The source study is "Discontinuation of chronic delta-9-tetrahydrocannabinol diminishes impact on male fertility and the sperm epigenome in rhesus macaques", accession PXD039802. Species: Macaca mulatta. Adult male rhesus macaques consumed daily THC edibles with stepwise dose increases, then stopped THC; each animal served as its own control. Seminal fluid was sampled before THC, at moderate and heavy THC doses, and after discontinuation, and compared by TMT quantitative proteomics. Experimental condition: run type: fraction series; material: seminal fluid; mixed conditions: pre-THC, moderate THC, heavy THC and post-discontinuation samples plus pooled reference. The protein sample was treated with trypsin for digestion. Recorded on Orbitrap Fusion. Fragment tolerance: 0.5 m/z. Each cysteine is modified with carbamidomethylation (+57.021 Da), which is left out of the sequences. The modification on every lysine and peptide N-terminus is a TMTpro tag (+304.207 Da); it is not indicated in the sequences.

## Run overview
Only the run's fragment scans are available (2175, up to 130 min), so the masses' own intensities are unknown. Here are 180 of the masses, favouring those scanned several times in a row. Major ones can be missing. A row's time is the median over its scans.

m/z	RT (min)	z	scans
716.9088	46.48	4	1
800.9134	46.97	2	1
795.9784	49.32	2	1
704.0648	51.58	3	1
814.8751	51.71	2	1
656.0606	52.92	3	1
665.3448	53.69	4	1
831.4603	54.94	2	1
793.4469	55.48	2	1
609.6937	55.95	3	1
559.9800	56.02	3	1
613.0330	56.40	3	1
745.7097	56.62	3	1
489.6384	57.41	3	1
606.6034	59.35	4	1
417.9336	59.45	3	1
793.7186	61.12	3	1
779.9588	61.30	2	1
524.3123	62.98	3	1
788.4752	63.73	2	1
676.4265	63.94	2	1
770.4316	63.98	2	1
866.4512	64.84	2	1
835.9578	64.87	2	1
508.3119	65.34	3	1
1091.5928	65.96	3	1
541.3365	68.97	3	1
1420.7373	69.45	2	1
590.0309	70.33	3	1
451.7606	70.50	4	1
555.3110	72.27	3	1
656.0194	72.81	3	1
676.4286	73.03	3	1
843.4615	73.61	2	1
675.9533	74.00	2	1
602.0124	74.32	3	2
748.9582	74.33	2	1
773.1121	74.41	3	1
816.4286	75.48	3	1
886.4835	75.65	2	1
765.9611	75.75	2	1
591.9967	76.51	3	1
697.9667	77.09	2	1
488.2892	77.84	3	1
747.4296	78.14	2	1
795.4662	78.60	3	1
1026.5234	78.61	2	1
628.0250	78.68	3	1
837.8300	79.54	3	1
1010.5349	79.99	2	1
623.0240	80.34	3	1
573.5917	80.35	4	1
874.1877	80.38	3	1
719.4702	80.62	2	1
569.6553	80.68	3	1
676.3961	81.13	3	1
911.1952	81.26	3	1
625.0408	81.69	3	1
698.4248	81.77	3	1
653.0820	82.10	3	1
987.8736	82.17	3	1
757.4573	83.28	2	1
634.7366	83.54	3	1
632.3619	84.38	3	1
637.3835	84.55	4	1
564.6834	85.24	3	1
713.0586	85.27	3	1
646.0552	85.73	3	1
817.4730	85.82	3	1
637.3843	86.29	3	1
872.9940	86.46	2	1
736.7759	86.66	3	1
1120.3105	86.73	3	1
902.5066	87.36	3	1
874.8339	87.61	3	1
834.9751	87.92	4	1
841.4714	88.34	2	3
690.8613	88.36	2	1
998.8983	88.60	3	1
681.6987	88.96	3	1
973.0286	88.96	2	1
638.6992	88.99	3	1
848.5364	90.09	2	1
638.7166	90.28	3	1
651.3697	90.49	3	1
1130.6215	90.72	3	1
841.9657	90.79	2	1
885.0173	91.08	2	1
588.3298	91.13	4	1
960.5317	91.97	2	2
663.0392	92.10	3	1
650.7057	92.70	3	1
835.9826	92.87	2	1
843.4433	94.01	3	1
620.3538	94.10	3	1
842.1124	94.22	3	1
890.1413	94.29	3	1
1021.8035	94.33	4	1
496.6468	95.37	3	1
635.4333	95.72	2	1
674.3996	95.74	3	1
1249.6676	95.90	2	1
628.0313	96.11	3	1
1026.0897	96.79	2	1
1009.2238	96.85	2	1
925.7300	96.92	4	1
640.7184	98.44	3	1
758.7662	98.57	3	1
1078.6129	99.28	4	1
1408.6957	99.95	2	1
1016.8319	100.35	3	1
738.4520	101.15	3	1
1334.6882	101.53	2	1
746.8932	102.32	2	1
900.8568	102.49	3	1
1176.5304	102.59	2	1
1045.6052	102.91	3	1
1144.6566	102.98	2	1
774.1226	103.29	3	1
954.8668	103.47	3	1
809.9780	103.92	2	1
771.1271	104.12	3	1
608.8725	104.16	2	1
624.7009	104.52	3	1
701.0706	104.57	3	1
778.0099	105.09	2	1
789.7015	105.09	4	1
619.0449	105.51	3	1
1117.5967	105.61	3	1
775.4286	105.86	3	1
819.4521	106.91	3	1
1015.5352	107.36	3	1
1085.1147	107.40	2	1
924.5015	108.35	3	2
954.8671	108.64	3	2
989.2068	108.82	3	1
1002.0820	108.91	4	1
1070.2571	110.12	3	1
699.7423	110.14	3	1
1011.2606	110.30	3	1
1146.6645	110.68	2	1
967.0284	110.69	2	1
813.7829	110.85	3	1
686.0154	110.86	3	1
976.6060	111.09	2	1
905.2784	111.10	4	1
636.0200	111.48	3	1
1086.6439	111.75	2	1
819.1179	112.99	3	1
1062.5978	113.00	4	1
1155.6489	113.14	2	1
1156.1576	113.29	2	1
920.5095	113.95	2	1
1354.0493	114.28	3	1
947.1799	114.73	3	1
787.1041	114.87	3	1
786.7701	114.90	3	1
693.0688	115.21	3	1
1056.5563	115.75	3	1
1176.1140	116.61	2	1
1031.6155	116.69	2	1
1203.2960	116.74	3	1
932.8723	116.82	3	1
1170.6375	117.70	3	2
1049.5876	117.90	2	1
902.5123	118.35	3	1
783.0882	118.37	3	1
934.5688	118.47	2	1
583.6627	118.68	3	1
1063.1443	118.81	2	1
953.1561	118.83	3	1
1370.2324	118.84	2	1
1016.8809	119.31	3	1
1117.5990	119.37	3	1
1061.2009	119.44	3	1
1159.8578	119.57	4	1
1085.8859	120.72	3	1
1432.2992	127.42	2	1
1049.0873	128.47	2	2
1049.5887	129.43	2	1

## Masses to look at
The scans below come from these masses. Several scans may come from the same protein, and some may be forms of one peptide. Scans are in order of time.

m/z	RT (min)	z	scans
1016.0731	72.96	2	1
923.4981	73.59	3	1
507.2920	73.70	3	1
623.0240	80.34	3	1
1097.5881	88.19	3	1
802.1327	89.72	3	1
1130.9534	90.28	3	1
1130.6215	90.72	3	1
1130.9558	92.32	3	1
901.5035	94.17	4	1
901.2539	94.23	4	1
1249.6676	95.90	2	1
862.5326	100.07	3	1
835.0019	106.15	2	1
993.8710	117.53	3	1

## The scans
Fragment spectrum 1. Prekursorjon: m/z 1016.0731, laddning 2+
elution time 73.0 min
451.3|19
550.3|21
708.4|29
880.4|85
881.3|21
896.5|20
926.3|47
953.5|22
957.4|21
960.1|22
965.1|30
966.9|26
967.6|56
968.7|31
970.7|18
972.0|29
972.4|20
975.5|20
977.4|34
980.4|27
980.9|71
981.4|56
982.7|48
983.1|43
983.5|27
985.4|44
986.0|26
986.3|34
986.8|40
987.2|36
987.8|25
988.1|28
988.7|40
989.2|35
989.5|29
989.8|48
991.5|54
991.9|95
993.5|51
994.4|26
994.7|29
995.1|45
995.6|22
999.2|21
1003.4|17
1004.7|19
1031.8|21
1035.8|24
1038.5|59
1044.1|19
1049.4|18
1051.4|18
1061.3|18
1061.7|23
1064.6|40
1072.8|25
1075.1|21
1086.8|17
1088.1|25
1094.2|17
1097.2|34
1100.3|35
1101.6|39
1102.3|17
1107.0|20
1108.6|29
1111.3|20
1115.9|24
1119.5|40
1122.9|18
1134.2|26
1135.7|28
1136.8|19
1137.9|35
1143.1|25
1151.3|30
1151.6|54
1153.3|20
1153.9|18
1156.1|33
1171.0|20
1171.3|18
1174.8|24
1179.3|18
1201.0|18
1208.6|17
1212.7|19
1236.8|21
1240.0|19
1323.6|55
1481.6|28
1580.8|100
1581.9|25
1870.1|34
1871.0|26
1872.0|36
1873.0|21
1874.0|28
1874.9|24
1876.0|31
Peaks accounted for: 451.3 is y1, 550.3 is y2, 880.4 is y5, 993.5 is y6, 1064.6 is y7, 1135.7 is y8, 1236.8 is y9, 1323.6 is y10, 708.4 is b4, 896.5 is b6, 967.6 is b7, 1038.5 is b8, 1151.6 is b9, 1208.6 is b10, 1481.6 is b12, 1580.8 is b13, 975.5 is y6-H2O, 881.3 is y5 M+1, 968.7 is b7 M+1, 994.4 is y6 M+1, 1136.8 is y8 M+1, 1581.9 is b13 M+1
Peptide matches:
  STSQSTAALGCLVK - 99%

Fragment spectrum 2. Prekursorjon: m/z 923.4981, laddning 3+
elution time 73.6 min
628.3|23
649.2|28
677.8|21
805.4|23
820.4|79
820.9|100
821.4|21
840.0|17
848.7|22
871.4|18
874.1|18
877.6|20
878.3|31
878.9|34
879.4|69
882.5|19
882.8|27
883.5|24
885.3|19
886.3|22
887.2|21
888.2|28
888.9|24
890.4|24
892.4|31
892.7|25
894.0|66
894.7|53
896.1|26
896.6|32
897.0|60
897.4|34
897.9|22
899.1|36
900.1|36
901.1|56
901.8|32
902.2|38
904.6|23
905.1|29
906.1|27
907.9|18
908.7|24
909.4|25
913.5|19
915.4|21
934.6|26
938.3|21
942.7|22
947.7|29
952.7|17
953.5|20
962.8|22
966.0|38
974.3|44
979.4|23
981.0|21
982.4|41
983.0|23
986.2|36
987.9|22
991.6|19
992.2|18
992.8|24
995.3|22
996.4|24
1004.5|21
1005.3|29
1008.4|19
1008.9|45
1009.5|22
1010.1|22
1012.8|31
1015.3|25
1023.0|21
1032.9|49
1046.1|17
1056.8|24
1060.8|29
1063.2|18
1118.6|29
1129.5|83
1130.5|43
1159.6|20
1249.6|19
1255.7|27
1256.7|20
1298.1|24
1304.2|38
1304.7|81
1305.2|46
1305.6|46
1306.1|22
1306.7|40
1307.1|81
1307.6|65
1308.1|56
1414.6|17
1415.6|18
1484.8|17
Peaks accounted for: 805.4 is y4, 1004.5 is y6, 1118.6 is y7, 1255.7 is y8, 677.8 is y9(2+), 820.9 is y12(2+), 878.3 is y13(2+), 1008.9 is y15(2+), 915.4 is b4, 1129.5 is b6, 1414.6 is b9, 982.4 is b14(2+), 1032.9 is b15(2+), 1130.5 is b6 M+1, 1256.7 is y8 M+1, 1415.6 is b9 M+1
Peptide matches:
  FNWYVDGVEVHNAQTKPR - 99%

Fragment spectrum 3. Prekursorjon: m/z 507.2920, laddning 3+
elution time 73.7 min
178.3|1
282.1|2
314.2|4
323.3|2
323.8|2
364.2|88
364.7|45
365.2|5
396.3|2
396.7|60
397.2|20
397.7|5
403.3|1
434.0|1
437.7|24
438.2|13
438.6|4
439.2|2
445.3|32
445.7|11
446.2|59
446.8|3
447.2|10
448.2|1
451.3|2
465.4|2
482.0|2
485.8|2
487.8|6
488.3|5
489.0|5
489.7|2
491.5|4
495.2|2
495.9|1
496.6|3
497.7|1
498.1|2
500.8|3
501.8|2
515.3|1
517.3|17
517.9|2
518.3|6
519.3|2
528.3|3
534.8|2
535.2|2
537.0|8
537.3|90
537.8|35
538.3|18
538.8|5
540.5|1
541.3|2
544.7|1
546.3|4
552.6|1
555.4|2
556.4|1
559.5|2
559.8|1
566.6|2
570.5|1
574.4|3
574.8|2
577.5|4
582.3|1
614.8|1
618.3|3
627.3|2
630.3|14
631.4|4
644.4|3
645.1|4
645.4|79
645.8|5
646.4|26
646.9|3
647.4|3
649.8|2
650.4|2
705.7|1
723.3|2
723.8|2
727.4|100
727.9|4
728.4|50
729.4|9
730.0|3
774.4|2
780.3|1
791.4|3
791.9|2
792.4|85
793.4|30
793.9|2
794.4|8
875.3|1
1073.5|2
Peaks accounted for: 446.2 is y4, 517.3 is y5, 630.3 is y6, 727.4 is y7, 364.2 is y7(2+), 437.7 is y8(2+), 546.3 is b3, 645.4 is b4, 792.4 is b5, 396.7 is b5(2+), 445.3 is b6(2+), 537.3 is b8(2+), 631.4 is y6 M+1, 793.4 is b5 M+1
Peptide matches:
  GPSVFPLAPSSR as its M+1 isotope - 99%

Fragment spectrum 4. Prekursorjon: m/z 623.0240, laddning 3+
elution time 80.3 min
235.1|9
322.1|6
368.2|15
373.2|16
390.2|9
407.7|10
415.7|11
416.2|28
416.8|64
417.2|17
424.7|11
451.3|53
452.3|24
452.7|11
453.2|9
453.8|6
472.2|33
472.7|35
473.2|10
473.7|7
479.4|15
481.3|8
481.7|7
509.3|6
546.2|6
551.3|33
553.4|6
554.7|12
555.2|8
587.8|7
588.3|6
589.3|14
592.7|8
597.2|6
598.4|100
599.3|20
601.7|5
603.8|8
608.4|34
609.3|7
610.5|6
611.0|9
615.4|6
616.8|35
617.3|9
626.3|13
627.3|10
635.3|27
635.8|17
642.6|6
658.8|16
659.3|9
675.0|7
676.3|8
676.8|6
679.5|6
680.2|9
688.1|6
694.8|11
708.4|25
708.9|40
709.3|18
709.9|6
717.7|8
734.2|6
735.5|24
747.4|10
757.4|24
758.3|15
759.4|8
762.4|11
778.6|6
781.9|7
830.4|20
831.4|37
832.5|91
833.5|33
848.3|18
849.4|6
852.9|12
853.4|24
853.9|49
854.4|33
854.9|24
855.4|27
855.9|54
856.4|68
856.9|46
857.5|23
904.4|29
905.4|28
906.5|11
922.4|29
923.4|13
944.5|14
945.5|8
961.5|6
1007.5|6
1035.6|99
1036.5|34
Peaks accounted for: 451.3 is y1, 598.4 is y2, 735.5 is y3, 368.2 is y3(2+), 832.5 is y4, 416.8 is y4(2+), 553.4 is y6(2+), 658.8 is y9(2+), 708.4 is y10(2+), 551.3 is b2, 608.4 is b3, 762.4 is b5, 922.4 is b6, 1035.6 is b7, 635.3 is b9(2+), 904.4 is b6-H2O, 452.7 is b6-H2O(2+), 509.3 is b7-H2O(2+), 626.3 is b9-H2O(2+), 617.3 is precursor-H2O(3+), 599.3 is y2 M+1, 609.3 is b3 M+1, 833.5 is y4 M+1, 923.4 is b6 M+1, 1036.5 is b7 M+1
Peptide matches:
  FVGPGCLPHFK - 99%

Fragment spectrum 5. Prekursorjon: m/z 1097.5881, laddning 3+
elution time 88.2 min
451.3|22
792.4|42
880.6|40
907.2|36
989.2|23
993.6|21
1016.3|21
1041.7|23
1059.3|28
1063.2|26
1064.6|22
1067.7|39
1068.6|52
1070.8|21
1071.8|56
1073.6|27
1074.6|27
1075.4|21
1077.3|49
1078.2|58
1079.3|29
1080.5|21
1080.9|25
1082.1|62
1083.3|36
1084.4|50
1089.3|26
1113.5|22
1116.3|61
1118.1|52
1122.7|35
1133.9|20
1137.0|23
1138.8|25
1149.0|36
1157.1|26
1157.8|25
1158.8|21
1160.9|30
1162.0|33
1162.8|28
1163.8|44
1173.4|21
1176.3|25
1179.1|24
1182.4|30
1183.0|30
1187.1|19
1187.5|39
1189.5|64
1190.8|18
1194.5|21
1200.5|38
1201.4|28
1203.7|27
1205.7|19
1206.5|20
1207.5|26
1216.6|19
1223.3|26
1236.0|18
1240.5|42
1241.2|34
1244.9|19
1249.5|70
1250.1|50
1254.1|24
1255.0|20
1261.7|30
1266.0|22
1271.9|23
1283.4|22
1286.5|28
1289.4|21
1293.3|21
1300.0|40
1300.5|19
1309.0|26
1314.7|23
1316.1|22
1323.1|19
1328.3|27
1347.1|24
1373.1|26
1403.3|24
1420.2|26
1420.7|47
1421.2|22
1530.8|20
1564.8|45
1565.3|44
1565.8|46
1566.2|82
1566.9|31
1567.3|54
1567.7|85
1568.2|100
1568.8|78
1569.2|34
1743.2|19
Peaks accounted for: 451.3 is y1, 880.6 is y5, 993.6 is y6, 1064.6 is y7, 1249.5 is y21(2+), 1323.1 is y22(2+), 1373.1 is y23(2+), 792.4 is b5, 1073.6 is b8, 1078.2 is b18(2+), 1113.5 is b19(2+), 1149.0 is b20(2+), 1205.7 is b21(2+), 1420.7 is b25(2+)
Peptide matches:
  GPSVFPLASCSRSTSQSTAALGCLVK as its M+1 isotope - 90%

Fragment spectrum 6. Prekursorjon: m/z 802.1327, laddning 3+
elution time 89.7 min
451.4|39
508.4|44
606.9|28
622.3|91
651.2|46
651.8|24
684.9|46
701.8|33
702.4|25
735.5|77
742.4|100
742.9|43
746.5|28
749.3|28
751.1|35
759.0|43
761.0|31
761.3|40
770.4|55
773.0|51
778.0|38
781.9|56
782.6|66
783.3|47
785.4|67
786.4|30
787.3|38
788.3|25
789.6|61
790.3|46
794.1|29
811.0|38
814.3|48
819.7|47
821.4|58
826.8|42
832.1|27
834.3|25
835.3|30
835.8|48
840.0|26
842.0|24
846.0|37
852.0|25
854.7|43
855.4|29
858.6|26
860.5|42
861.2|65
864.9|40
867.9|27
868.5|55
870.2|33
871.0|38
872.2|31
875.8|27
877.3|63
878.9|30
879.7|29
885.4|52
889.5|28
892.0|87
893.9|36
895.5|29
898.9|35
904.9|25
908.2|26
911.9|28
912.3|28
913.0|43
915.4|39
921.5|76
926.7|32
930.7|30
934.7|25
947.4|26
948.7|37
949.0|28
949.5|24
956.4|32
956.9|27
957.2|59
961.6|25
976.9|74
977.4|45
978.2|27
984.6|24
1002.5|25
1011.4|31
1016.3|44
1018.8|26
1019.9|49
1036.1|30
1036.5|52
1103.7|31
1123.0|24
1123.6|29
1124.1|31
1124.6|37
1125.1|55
Peaks accounted for: 451.4 is y1, 508.4 is y2, 622.3 is y3, 735.5 is y4, 921.5 is y5, 1036.5 is y6, 651.2 is y8(2+), 701.8 is y9(2+), 858.6 is y12(2+), 908.2 is y13(2+), 1002.5 is b7, 1103.7 is b8, 684.9 is b10(2+), 742.4 is b11(2+), 835.8 is b12(2+), 892.0 is b13(2+), 949.0 is b14(2+), 984.6 is b7-H2O
Peptide matches:
  VVSVLTVTHQDWLNGK - 99%

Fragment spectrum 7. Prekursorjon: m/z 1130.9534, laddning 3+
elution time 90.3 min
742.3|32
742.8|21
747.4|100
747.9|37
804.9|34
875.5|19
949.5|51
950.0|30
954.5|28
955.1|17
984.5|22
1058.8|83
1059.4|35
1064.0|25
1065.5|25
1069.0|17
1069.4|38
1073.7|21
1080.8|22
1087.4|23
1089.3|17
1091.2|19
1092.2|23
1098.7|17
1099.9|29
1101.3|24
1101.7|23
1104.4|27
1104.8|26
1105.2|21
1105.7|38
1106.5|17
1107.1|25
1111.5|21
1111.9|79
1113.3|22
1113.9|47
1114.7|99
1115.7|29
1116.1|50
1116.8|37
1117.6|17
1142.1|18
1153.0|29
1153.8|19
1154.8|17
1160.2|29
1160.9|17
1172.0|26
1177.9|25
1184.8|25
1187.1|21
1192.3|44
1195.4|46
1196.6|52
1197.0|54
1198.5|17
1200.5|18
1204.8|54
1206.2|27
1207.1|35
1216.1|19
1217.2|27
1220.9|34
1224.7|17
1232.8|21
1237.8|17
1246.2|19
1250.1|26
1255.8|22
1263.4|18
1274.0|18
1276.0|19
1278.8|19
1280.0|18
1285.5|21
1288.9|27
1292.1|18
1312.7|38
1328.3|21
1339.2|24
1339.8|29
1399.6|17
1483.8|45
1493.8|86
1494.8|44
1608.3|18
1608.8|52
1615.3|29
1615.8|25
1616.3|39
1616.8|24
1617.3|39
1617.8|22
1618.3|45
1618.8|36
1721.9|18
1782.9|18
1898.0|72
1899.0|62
Against scan 6, the neutral mass is about 986.46 Da heavier. Recurring here: that scan's b11(2+) and b14(2+). Moved by the same mass, divided by the ion's charge: that scan's y3 to 1608.8 (y8 here), y4 to 1721.9 (y9 here), y9(2+) to 1195.4 (y14(2+) here).
Peaks accounted for: 875.5 is y4, 1493.8 is y7, 747.4 is y7(2+), 1608.8 is y8, 804.9 is y8(2+), 1721.9 is y9, 954.5 is y10(2+), 1195.4 is y14(2+), 1483.8 is b11, 742.3 is b11(2+), 1782.9 is b13, 1898.0 is b14, 949.5 is b14(2+), 984.5 is b7-H2O, 1494.8 is y7 M+1, 1899.0 is b14 M+1
Peptide matches:
  VVSVLTVTHQDWLN(+0.98)GKEYTCK - 50%
  another sequence or form - 50%

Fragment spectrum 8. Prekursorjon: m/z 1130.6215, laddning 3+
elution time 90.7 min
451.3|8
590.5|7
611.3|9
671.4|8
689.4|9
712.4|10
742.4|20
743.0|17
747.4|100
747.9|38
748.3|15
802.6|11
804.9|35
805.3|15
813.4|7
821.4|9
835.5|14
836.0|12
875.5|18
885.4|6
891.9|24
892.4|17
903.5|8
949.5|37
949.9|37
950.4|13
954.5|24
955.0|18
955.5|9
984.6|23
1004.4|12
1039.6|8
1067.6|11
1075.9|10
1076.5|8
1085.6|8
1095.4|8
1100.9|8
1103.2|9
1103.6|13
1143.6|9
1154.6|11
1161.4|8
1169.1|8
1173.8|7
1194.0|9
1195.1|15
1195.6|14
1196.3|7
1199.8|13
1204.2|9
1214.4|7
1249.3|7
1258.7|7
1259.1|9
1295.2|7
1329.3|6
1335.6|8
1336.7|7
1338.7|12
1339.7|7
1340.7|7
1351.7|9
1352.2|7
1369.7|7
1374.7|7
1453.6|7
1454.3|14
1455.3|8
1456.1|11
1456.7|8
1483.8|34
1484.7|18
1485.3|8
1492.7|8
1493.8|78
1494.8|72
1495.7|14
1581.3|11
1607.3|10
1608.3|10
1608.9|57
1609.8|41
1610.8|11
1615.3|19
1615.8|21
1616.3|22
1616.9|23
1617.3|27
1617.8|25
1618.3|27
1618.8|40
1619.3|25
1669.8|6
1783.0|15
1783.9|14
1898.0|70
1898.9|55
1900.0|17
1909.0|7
Compared with scan 6, the neutral mass is about 985.47 Da heavier. The peaks in common include that scan's b8, b11(2+), b12(2+), b13(2+), b14(2+) and y1. Shifted by that mass: that scan's y2 to 1493.8 (y7 here).
Peaks accounted for: 451.3 is y1, 611.3 is y2, 712.4 is y3, 875.5 is y4, 1004.4 is y5, 1493.8 is y7, 747.4 is y7(2+), 804.9 is y8(2+), 954.5 is y10(2+), 1075.9 is y12(2+), 1295.2 is y16(2+), 590.5 is b3, 689.4 is b4, 802.6 is b5, 903.5 is b6, 1103.6 is b8, 1483.8 is b11, 742.4 is b11(2+), 1669.8 is b12, 835.5 is b12(2+), 1783.0 is b13, 891.9 is b13(2+), 949.5 is b14(2+), 1194.0 is b16(2+), 1258.7 is b17(2+), 671.4 is b4-H2O, 885.4 is b6-H2O, 984.6 is b7-H2O, 1085.6 is b8-H2O, 1249.3 is b17-H2O(2+), 1484.7 is b11 M+1, 1494.8 is y7 M+1, 1783.9 is b13 M+1
Peptide matches:
  VVSVLTVTHQDWLNGKEYTCK - 90%

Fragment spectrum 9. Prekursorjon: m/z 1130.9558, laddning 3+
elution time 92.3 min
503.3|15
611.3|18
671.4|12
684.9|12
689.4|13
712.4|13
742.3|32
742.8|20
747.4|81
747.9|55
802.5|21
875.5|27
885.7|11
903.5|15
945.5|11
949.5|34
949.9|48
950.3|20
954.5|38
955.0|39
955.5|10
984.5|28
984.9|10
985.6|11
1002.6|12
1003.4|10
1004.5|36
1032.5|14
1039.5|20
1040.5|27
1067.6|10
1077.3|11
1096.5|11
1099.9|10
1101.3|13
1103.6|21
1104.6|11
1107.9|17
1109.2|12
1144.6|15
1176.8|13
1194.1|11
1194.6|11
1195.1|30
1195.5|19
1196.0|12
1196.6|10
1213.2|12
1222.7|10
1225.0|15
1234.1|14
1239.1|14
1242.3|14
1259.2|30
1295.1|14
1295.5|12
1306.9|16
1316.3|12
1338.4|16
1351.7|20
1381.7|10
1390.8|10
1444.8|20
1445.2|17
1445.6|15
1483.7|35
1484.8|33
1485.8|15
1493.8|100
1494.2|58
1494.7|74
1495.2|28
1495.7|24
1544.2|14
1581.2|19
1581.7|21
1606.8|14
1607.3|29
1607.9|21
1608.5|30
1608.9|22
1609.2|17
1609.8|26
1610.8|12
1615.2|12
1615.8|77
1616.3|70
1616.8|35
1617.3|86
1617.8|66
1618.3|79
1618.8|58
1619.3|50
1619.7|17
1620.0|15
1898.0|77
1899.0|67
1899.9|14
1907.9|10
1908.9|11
Compared with scan 8, this peptide measures about 1.00 Da heavier. Recurring here: that scan's y2, y3, y4, y5, y7, y7(2+), y10(2+) and y16(2+).
Peaks accounted for: 611.3 is y2, 712.4 is y3, 875.5 is y4, 1004.5 is y5, 1493.8 is y7, 747.4 is y7(2+), 1907.9 is y10, 955.0 is y10(2+), 1144.6 is y13(2+), 1195.1 is y14(2+), 1295.1 is y16(2+), 1351.7 is y17(2+), 1444.8 is y19(2+), 1494.2 is y20(2+), 503.3 is b2, 689.4 is b4, 802.5 is b5, 903.5 is b6, 1002.6 is b7, 1103.6 is b8, 684.9 is b10(2+), 1483.7 is b11, 742.3 is b11(2+), 1898.0 is b14, 949.9 is b14(2+), 1194.1 is b16(2+), 1259.2 is b17(2+), 1390.8 is b19(2+), 671.4 is b4-H2O, 984.5 is b7-H2O, 1222.7 is b9-H2O, 1381.7 is b19-H2O(2+), 1104.6 is b8 M+1, 1484.8 is b11 M+1, 1899.0 is b14 M+1, 1908.9 is y10 M+1
Peptide matches:
  VVSVLTVTHQDWLN(+0.98)GKEYTCK - 98%

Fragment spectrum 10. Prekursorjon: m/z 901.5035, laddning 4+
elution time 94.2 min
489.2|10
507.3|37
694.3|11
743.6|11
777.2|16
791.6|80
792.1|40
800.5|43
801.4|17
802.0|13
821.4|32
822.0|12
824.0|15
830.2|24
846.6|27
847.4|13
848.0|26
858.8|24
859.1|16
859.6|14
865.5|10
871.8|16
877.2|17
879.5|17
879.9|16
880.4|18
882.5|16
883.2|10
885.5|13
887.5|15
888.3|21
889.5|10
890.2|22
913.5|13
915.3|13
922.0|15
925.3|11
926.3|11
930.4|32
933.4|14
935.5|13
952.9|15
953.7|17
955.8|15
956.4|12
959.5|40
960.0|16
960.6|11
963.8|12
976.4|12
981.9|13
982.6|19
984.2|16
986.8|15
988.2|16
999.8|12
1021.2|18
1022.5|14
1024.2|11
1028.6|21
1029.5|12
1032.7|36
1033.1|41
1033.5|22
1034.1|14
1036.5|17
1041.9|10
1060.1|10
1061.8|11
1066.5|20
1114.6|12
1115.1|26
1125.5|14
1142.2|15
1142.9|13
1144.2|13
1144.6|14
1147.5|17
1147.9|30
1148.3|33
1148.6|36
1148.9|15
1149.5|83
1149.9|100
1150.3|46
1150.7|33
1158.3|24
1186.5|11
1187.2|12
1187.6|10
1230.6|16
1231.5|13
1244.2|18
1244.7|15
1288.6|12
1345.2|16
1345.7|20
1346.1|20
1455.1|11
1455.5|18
Peaks accounted for: 694.3 is y3, 821.4 is y9(2+), 959.5 is y11(2+), 1033.1 is y12(2+), 1158.3 is y14(2+), 1186.5 is y15(2+), 791.6 is y15(3+), 1244.2 is y16(2+), 1345.2 is y18(2+), 507.3 is b2, 800.5 is b5, 913.5 is b6, 1028.6 is b7, 1230.6 is b9, 489.2 is b2-H2O, 1114.6 is y13(2+) or b22(3+), 801.4 is b5 M+1, 1029.5 is b7 M+1, 1231.5 is b9 M+1
Peptide matches:
  TTPPVLDSDGSYFLYSKLTVDKSR as its M+1 isotope - 99%

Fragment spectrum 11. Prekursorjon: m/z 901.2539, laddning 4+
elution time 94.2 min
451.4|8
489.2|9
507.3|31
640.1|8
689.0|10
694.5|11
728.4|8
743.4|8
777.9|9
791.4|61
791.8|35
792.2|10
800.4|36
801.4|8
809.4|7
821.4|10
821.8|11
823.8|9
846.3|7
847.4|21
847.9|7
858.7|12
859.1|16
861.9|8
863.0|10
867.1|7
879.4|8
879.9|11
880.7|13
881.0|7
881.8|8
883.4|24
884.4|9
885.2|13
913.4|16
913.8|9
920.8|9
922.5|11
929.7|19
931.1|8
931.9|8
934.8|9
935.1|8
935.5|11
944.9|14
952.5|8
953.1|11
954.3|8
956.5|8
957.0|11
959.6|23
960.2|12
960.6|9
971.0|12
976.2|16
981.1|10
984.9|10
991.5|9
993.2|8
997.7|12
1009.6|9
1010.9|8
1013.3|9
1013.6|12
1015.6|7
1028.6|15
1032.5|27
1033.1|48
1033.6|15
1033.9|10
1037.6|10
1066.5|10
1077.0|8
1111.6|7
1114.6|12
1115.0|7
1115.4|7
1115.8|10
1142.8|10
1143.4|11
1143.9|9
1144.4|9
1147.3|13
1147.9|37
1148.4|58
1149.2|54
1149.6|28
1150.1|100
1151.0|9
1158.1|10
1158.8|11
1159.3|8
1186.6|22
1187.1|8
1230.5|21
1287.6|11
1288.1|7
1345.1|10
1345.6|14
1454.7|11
Peaks accounted for: 694.5 is y3, 809.4 is y4, 1009.6 is y6, 1033.1 is y12(2+), 1158.1 is y14(2+), 1186.6 is y15(2+), 791.8 is y15(3+), 1345.1 is y18(2+), 507.3 is b2, 800.4 is b5, 913.4 is b6, 1028.6 is b7, 1230.5 is b9, 981.1 is b15(2+), 1454.7 is b21(2+), 991.5 is y6-H2O, 489.2 is b2-H2O, 1015.6 is b16-H2O(2+), 1114.6 is y13(2+) or b22(3+), 1287.6 is b10 or y17(2+), 801.4 is b5 M+1
Peptide matches:
  TTPPVLDSDGSYFLYSKLTVDKSR - 99%

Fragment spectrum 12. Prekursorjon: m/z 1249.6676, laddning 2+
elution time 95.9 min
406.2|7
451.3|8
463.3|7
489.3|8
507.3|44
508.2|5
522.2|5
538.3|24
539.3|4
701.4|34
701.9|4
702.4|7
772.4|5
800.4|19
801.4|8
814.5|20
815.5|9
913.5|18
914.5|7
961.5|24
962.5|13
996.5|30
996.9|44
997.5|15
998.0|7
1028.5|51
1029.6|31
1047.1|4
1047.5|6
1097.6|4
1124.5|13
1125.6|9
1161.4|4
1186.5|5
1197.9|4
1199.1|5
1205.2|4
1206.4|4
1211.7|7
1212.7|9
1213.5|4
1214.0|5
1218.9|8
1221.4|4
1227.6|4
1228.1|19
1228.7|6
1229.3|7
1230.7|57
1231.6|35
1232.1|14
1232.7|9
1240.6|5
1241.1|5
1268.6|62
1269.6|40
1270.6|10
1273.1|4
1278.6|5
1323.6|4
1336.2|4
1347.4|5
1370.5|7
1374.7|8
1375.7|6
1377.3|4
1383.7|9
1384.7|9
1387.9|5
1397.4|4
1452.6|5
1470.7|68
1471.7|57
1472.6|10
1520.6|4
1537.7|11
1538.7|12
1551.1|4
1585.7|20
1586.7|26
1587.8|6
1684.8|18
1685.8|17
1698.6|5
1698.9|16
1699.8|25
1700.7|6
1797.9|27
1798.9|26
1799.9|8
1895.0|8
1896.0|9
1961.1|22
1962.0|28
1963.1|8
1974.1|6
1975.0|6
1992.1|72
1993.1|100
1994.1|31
Against scan 11, the neutral mass is about 1103.67 Da lighter. Recurring here: that scan's b2, b5, b6, b7 and b9.
Peaks accounted for: 451.3 is y1, 538.3 is y2, 814.5 is y4, 961.5 is y5, 1124.5 is y6, 1211.7 is y7, 1268.6 is y8, 1383.7 is y9, 1470.7 is y10, 1585.7 is y11, 1698.9 is y12, 1895.0 is y14, 1992.1 is y15, 996.9 is y15(2+), 1047.1 is y16(2+), 406.2 is b1, 507.3 is b2, 800.4 is b5, 913.5 is b6, 1028.5 is b7, 1230.7 is b9, 1374.7 is b11, 1537.7 is b12, 1684.8 is b13, 1961.1 is b15, 1452.6 is y10-H2O, 1974.1 is y15-H2O, 489.3 is b2-H2O, 1097.6 is b8-H2O, 1212.7 is b9-H2O, 772.4 is a5, 701.4 is y3 or b4, 1797.9 is y13 or b14, 1240.6 is precursor-H2O(2+), 508.2 is b2 M+1, 539.3 is y2 M+1, 801.4 is b5 M+1, 815.5 is y4 M+1, 914.5 is b6 M+1, 962.5 is y5 M+1, 1029.6 is b7 M+1, 1125.6 is y6 M+1, 1213.5 is b9-H2O M+1, 1231.6 is b9 M+1, 1269.6 is y8 M+1, 1375.7 is b11 M+1, 1384.7 is y9 M+1, 1471.7 is y10 M+1, 1538.7 is b12 M+1, 1685.8 is b13 M+1, 1896.0 is y14 M+1, 1962.0 is b15 M+1, 1993.1 is y15 M+1
Peptide matches:
  TTPPVLDSDGSYFLYSK - 99%

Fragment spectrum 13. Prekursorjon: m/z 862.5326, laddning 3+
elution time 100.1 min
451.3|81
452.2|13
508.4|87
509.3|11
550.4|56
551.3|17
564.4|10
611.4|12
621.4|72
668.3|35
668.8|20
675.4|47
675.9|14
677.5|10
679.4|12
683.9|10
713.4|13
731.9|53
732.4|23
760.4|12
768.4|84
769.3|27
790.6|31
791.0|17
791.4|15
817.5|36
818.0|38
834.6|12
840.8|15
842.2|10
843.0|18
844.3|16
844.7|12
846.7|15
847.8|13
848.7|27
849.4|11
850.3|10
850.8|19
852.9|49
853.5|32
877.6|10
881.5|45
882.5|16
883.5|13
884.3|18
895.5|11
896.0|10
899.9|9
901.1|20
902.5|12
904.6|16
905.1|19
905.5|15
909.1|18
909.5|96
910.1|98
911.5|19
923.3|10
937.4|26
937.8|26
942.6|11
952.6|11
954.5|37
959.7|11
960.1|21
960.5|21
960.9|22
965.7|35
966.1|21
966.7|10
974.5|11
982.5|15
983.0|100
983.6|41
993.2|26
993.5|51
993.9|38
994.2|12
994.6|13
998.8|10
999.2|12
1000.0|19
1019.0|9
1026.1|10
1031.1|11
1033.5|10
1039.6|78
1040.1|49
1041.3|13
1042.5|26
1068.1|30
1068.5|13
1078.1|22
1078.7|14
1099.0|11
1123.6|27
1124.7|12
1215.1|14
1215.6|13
Peaks accounted for: 451.3 is y1, 508.4 is y2, 621.4 is y3, 768.4 is y4, 881.5 is y5, 952.6 is y6, 1123.6 is y8, 611.4 is b5(2+), 675.4 is b6(2+), 731.9 is b7(2+), 760.4 is b8(2+), 817.5 is b9(2+), 852.9 is b10(2+), 909.5 is b11(2+), 983.0 is b12(2+), 1039.6 is b13(2+), 1068.1 is b14(2+), 452.2 is y1 M+1, 509.3 is y2 M+1, 769.3 is y4 M+1, 882.5 is y5 M+1, 1124.7 is y8 M+1
Peptide matches:
  KELELQIGNALFIGK - 99%

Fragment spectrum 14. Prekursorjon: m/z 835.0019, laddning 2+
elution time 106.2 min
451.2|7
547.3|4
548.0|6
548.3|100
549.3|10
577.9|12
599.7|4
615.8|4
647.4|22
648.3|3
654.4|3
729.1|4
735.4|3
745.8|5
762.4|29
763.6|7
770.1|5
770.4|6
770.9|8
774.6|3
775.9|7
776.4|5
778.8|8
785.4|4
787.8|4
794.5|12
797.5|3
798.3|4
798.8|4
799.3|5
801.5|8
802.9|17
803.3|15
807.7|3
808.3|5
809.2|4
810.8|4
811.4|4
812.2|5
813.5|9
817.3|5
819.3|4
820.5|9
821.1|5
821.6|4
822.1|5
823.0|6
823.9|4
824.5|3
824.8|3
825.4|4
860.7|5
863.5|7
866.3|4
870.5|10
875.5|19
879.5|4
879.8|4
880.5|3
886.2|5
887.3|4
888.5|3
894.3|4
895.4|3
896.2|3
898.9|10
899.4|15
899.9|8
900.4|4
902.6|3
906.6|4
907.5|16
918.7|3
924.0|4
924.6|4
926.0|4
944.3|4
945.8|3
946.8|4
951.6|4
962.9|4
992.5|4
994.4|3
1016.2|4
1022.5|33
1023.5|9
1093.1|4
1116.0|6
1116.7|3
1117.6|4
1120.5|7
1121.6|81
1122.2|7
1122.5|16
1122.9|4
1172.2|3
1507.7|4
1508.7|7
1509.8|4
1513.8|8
Peaks accounted for: 451.2 is y1, 794.5 is y4, 907.5 is y5, 762.4 is b4, 875.5 is b5, 548.3 is y2 or b2, 647.4 is y3 or b3, 1022.5 is y6 or b6, 1121.6 is y7 or b7, 763.6 is b4 M+1
Peptide matches:
  GWVDLFVPK - 99%

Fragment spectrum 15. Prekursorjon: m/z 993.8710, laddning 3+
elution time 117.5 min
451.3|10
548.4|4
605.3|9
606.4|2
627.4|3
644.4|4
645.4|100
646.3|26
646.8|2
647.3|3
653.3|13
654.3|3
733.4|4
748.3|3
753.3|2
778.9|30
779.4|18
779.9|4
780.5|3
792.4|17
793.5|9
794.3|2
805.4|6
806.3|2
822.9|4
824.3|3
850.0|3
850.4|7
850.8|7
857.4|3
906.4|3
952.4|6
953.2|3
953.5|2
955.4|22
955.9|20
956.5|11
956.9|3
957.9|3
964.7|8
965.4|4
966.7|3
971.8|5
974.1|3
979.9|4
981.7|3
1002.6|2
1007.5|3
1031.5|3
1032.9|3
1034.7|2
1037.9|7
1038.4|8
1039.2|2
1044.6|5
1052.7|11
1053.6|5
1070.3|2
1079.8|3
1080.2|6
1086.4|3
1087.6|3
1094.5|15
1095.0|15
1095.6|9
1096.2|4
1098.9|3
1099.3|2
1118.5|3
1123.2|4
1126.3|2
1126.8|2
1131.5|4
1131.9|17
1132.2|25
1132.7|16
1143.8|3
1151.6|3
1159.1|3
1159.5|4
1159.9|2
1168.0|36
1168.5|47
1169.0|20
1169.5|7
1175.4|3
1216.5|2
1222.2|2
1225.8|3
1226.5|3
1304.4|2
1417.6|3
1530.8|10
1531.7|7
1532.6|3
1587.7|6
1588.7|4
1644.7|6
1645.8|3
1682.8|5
Peaks accounted for: 451.3 is y1, 548.4 is y2, 645.4 is y3, 792.4 is y4, 1052.7 is y6, 1151.6 is y7, 653.3 is b3, 1007.5 is b6, 1417.6 is b10, 1530.8 is b11, 1587.7 is b12, 1644.7 is b13, 822.9 is b13(2+), 1095.0 is b18(2+), 1168.5 is b19(2+), 627.4 is y3-H2O, 955.4 is b16-H2O(2+), 646.3 is y3 M+1, 654.3 is b3 M+1, 793.5 is y4 M+1, 1053.6 is y6 M+1, 1531.7 is b11 M+1, 1588.7 is b12 M+1, 1645.8 is b13 M+1
Peptide matches:
  STCPPCPAELLGGPSVFLFPPK - 99%

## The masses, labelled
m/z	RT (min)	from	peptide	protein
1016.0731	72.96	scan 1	STSQSTAALGCLVK	Ig-like domain-containing protein (F7HL06)
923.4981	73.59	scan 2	FNWYVDGVEVHNAQTKPR	Ig-like domain-containing protein (F7HL06)
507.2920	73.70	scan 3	GPSVFPLAPSSR as its M+1 isotope	a variant or close relative of Ig-like domain-containing protein (F7HL06)
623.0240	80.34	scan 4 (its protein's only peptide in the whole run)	FVGPGCLPHFK	ACR (rests on one peptide)
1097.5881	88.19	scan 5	GPSVFPLASCSRSTSQSTAALGCLVK as its M+1 isotope	Ig-like domain-containing protein (F7HL06)
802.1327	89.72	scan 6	VVSVLTVTHQDWLNGK	Ig-like domain-containing protein (F7HL06)
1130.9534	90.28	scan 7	VVSVLTVTHQDWLN(+0.98)GKEYTCK (uncertain)	Ig-like domain-containing protein (F7HL06), if the peptide is right
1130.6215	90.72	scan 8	VVSVLTVTHQDWLNGKEYTCK	Ig-like domain-containing protein (F7HL06)
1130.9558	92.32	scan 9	VVSVLTVTHQDWLN(+0.98)GKEYTCK	Ig-like domain-containing protein (F7HL06)
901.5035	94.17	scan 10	TTPPVLDSDGSYFLYSKLTVDKSR as its M+1 isotope	Ig-like domain-containing protein (F7HL06)
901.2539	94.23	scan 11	TTPPVLDSDGSYFLYSKLTVDKSR	Ig-like domain-containing protein (F7HL06)
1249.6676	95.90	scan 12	TTPPVLDSDGSYFLYSK	Ig-like domain-containing protein (F7HL06)
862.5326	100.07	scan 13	KELELQIGNALFIGK	SERPINA7
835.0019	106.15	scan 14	GWVDLFVPK	SERPINA7
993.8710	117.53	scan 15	STCPPCPAELLGGPSVFLFPPK	Ig-like domain-containing protein (F7HL06)

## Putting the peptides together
- Scans 1, 2, 3, 5, 6, 8, 9, 10, 11, 12 and 15: 9 peptides of Ig-like domain-containing protein (F7HL06) or of its close relatives. Scan 7 may belong here too.
- Scans 13 and 14: 2 peptides of Alpha-1-antitrypsin (SERPINA7, F7DIN9). These scans cover residues 124-138 and 299-307 of its 415 residues.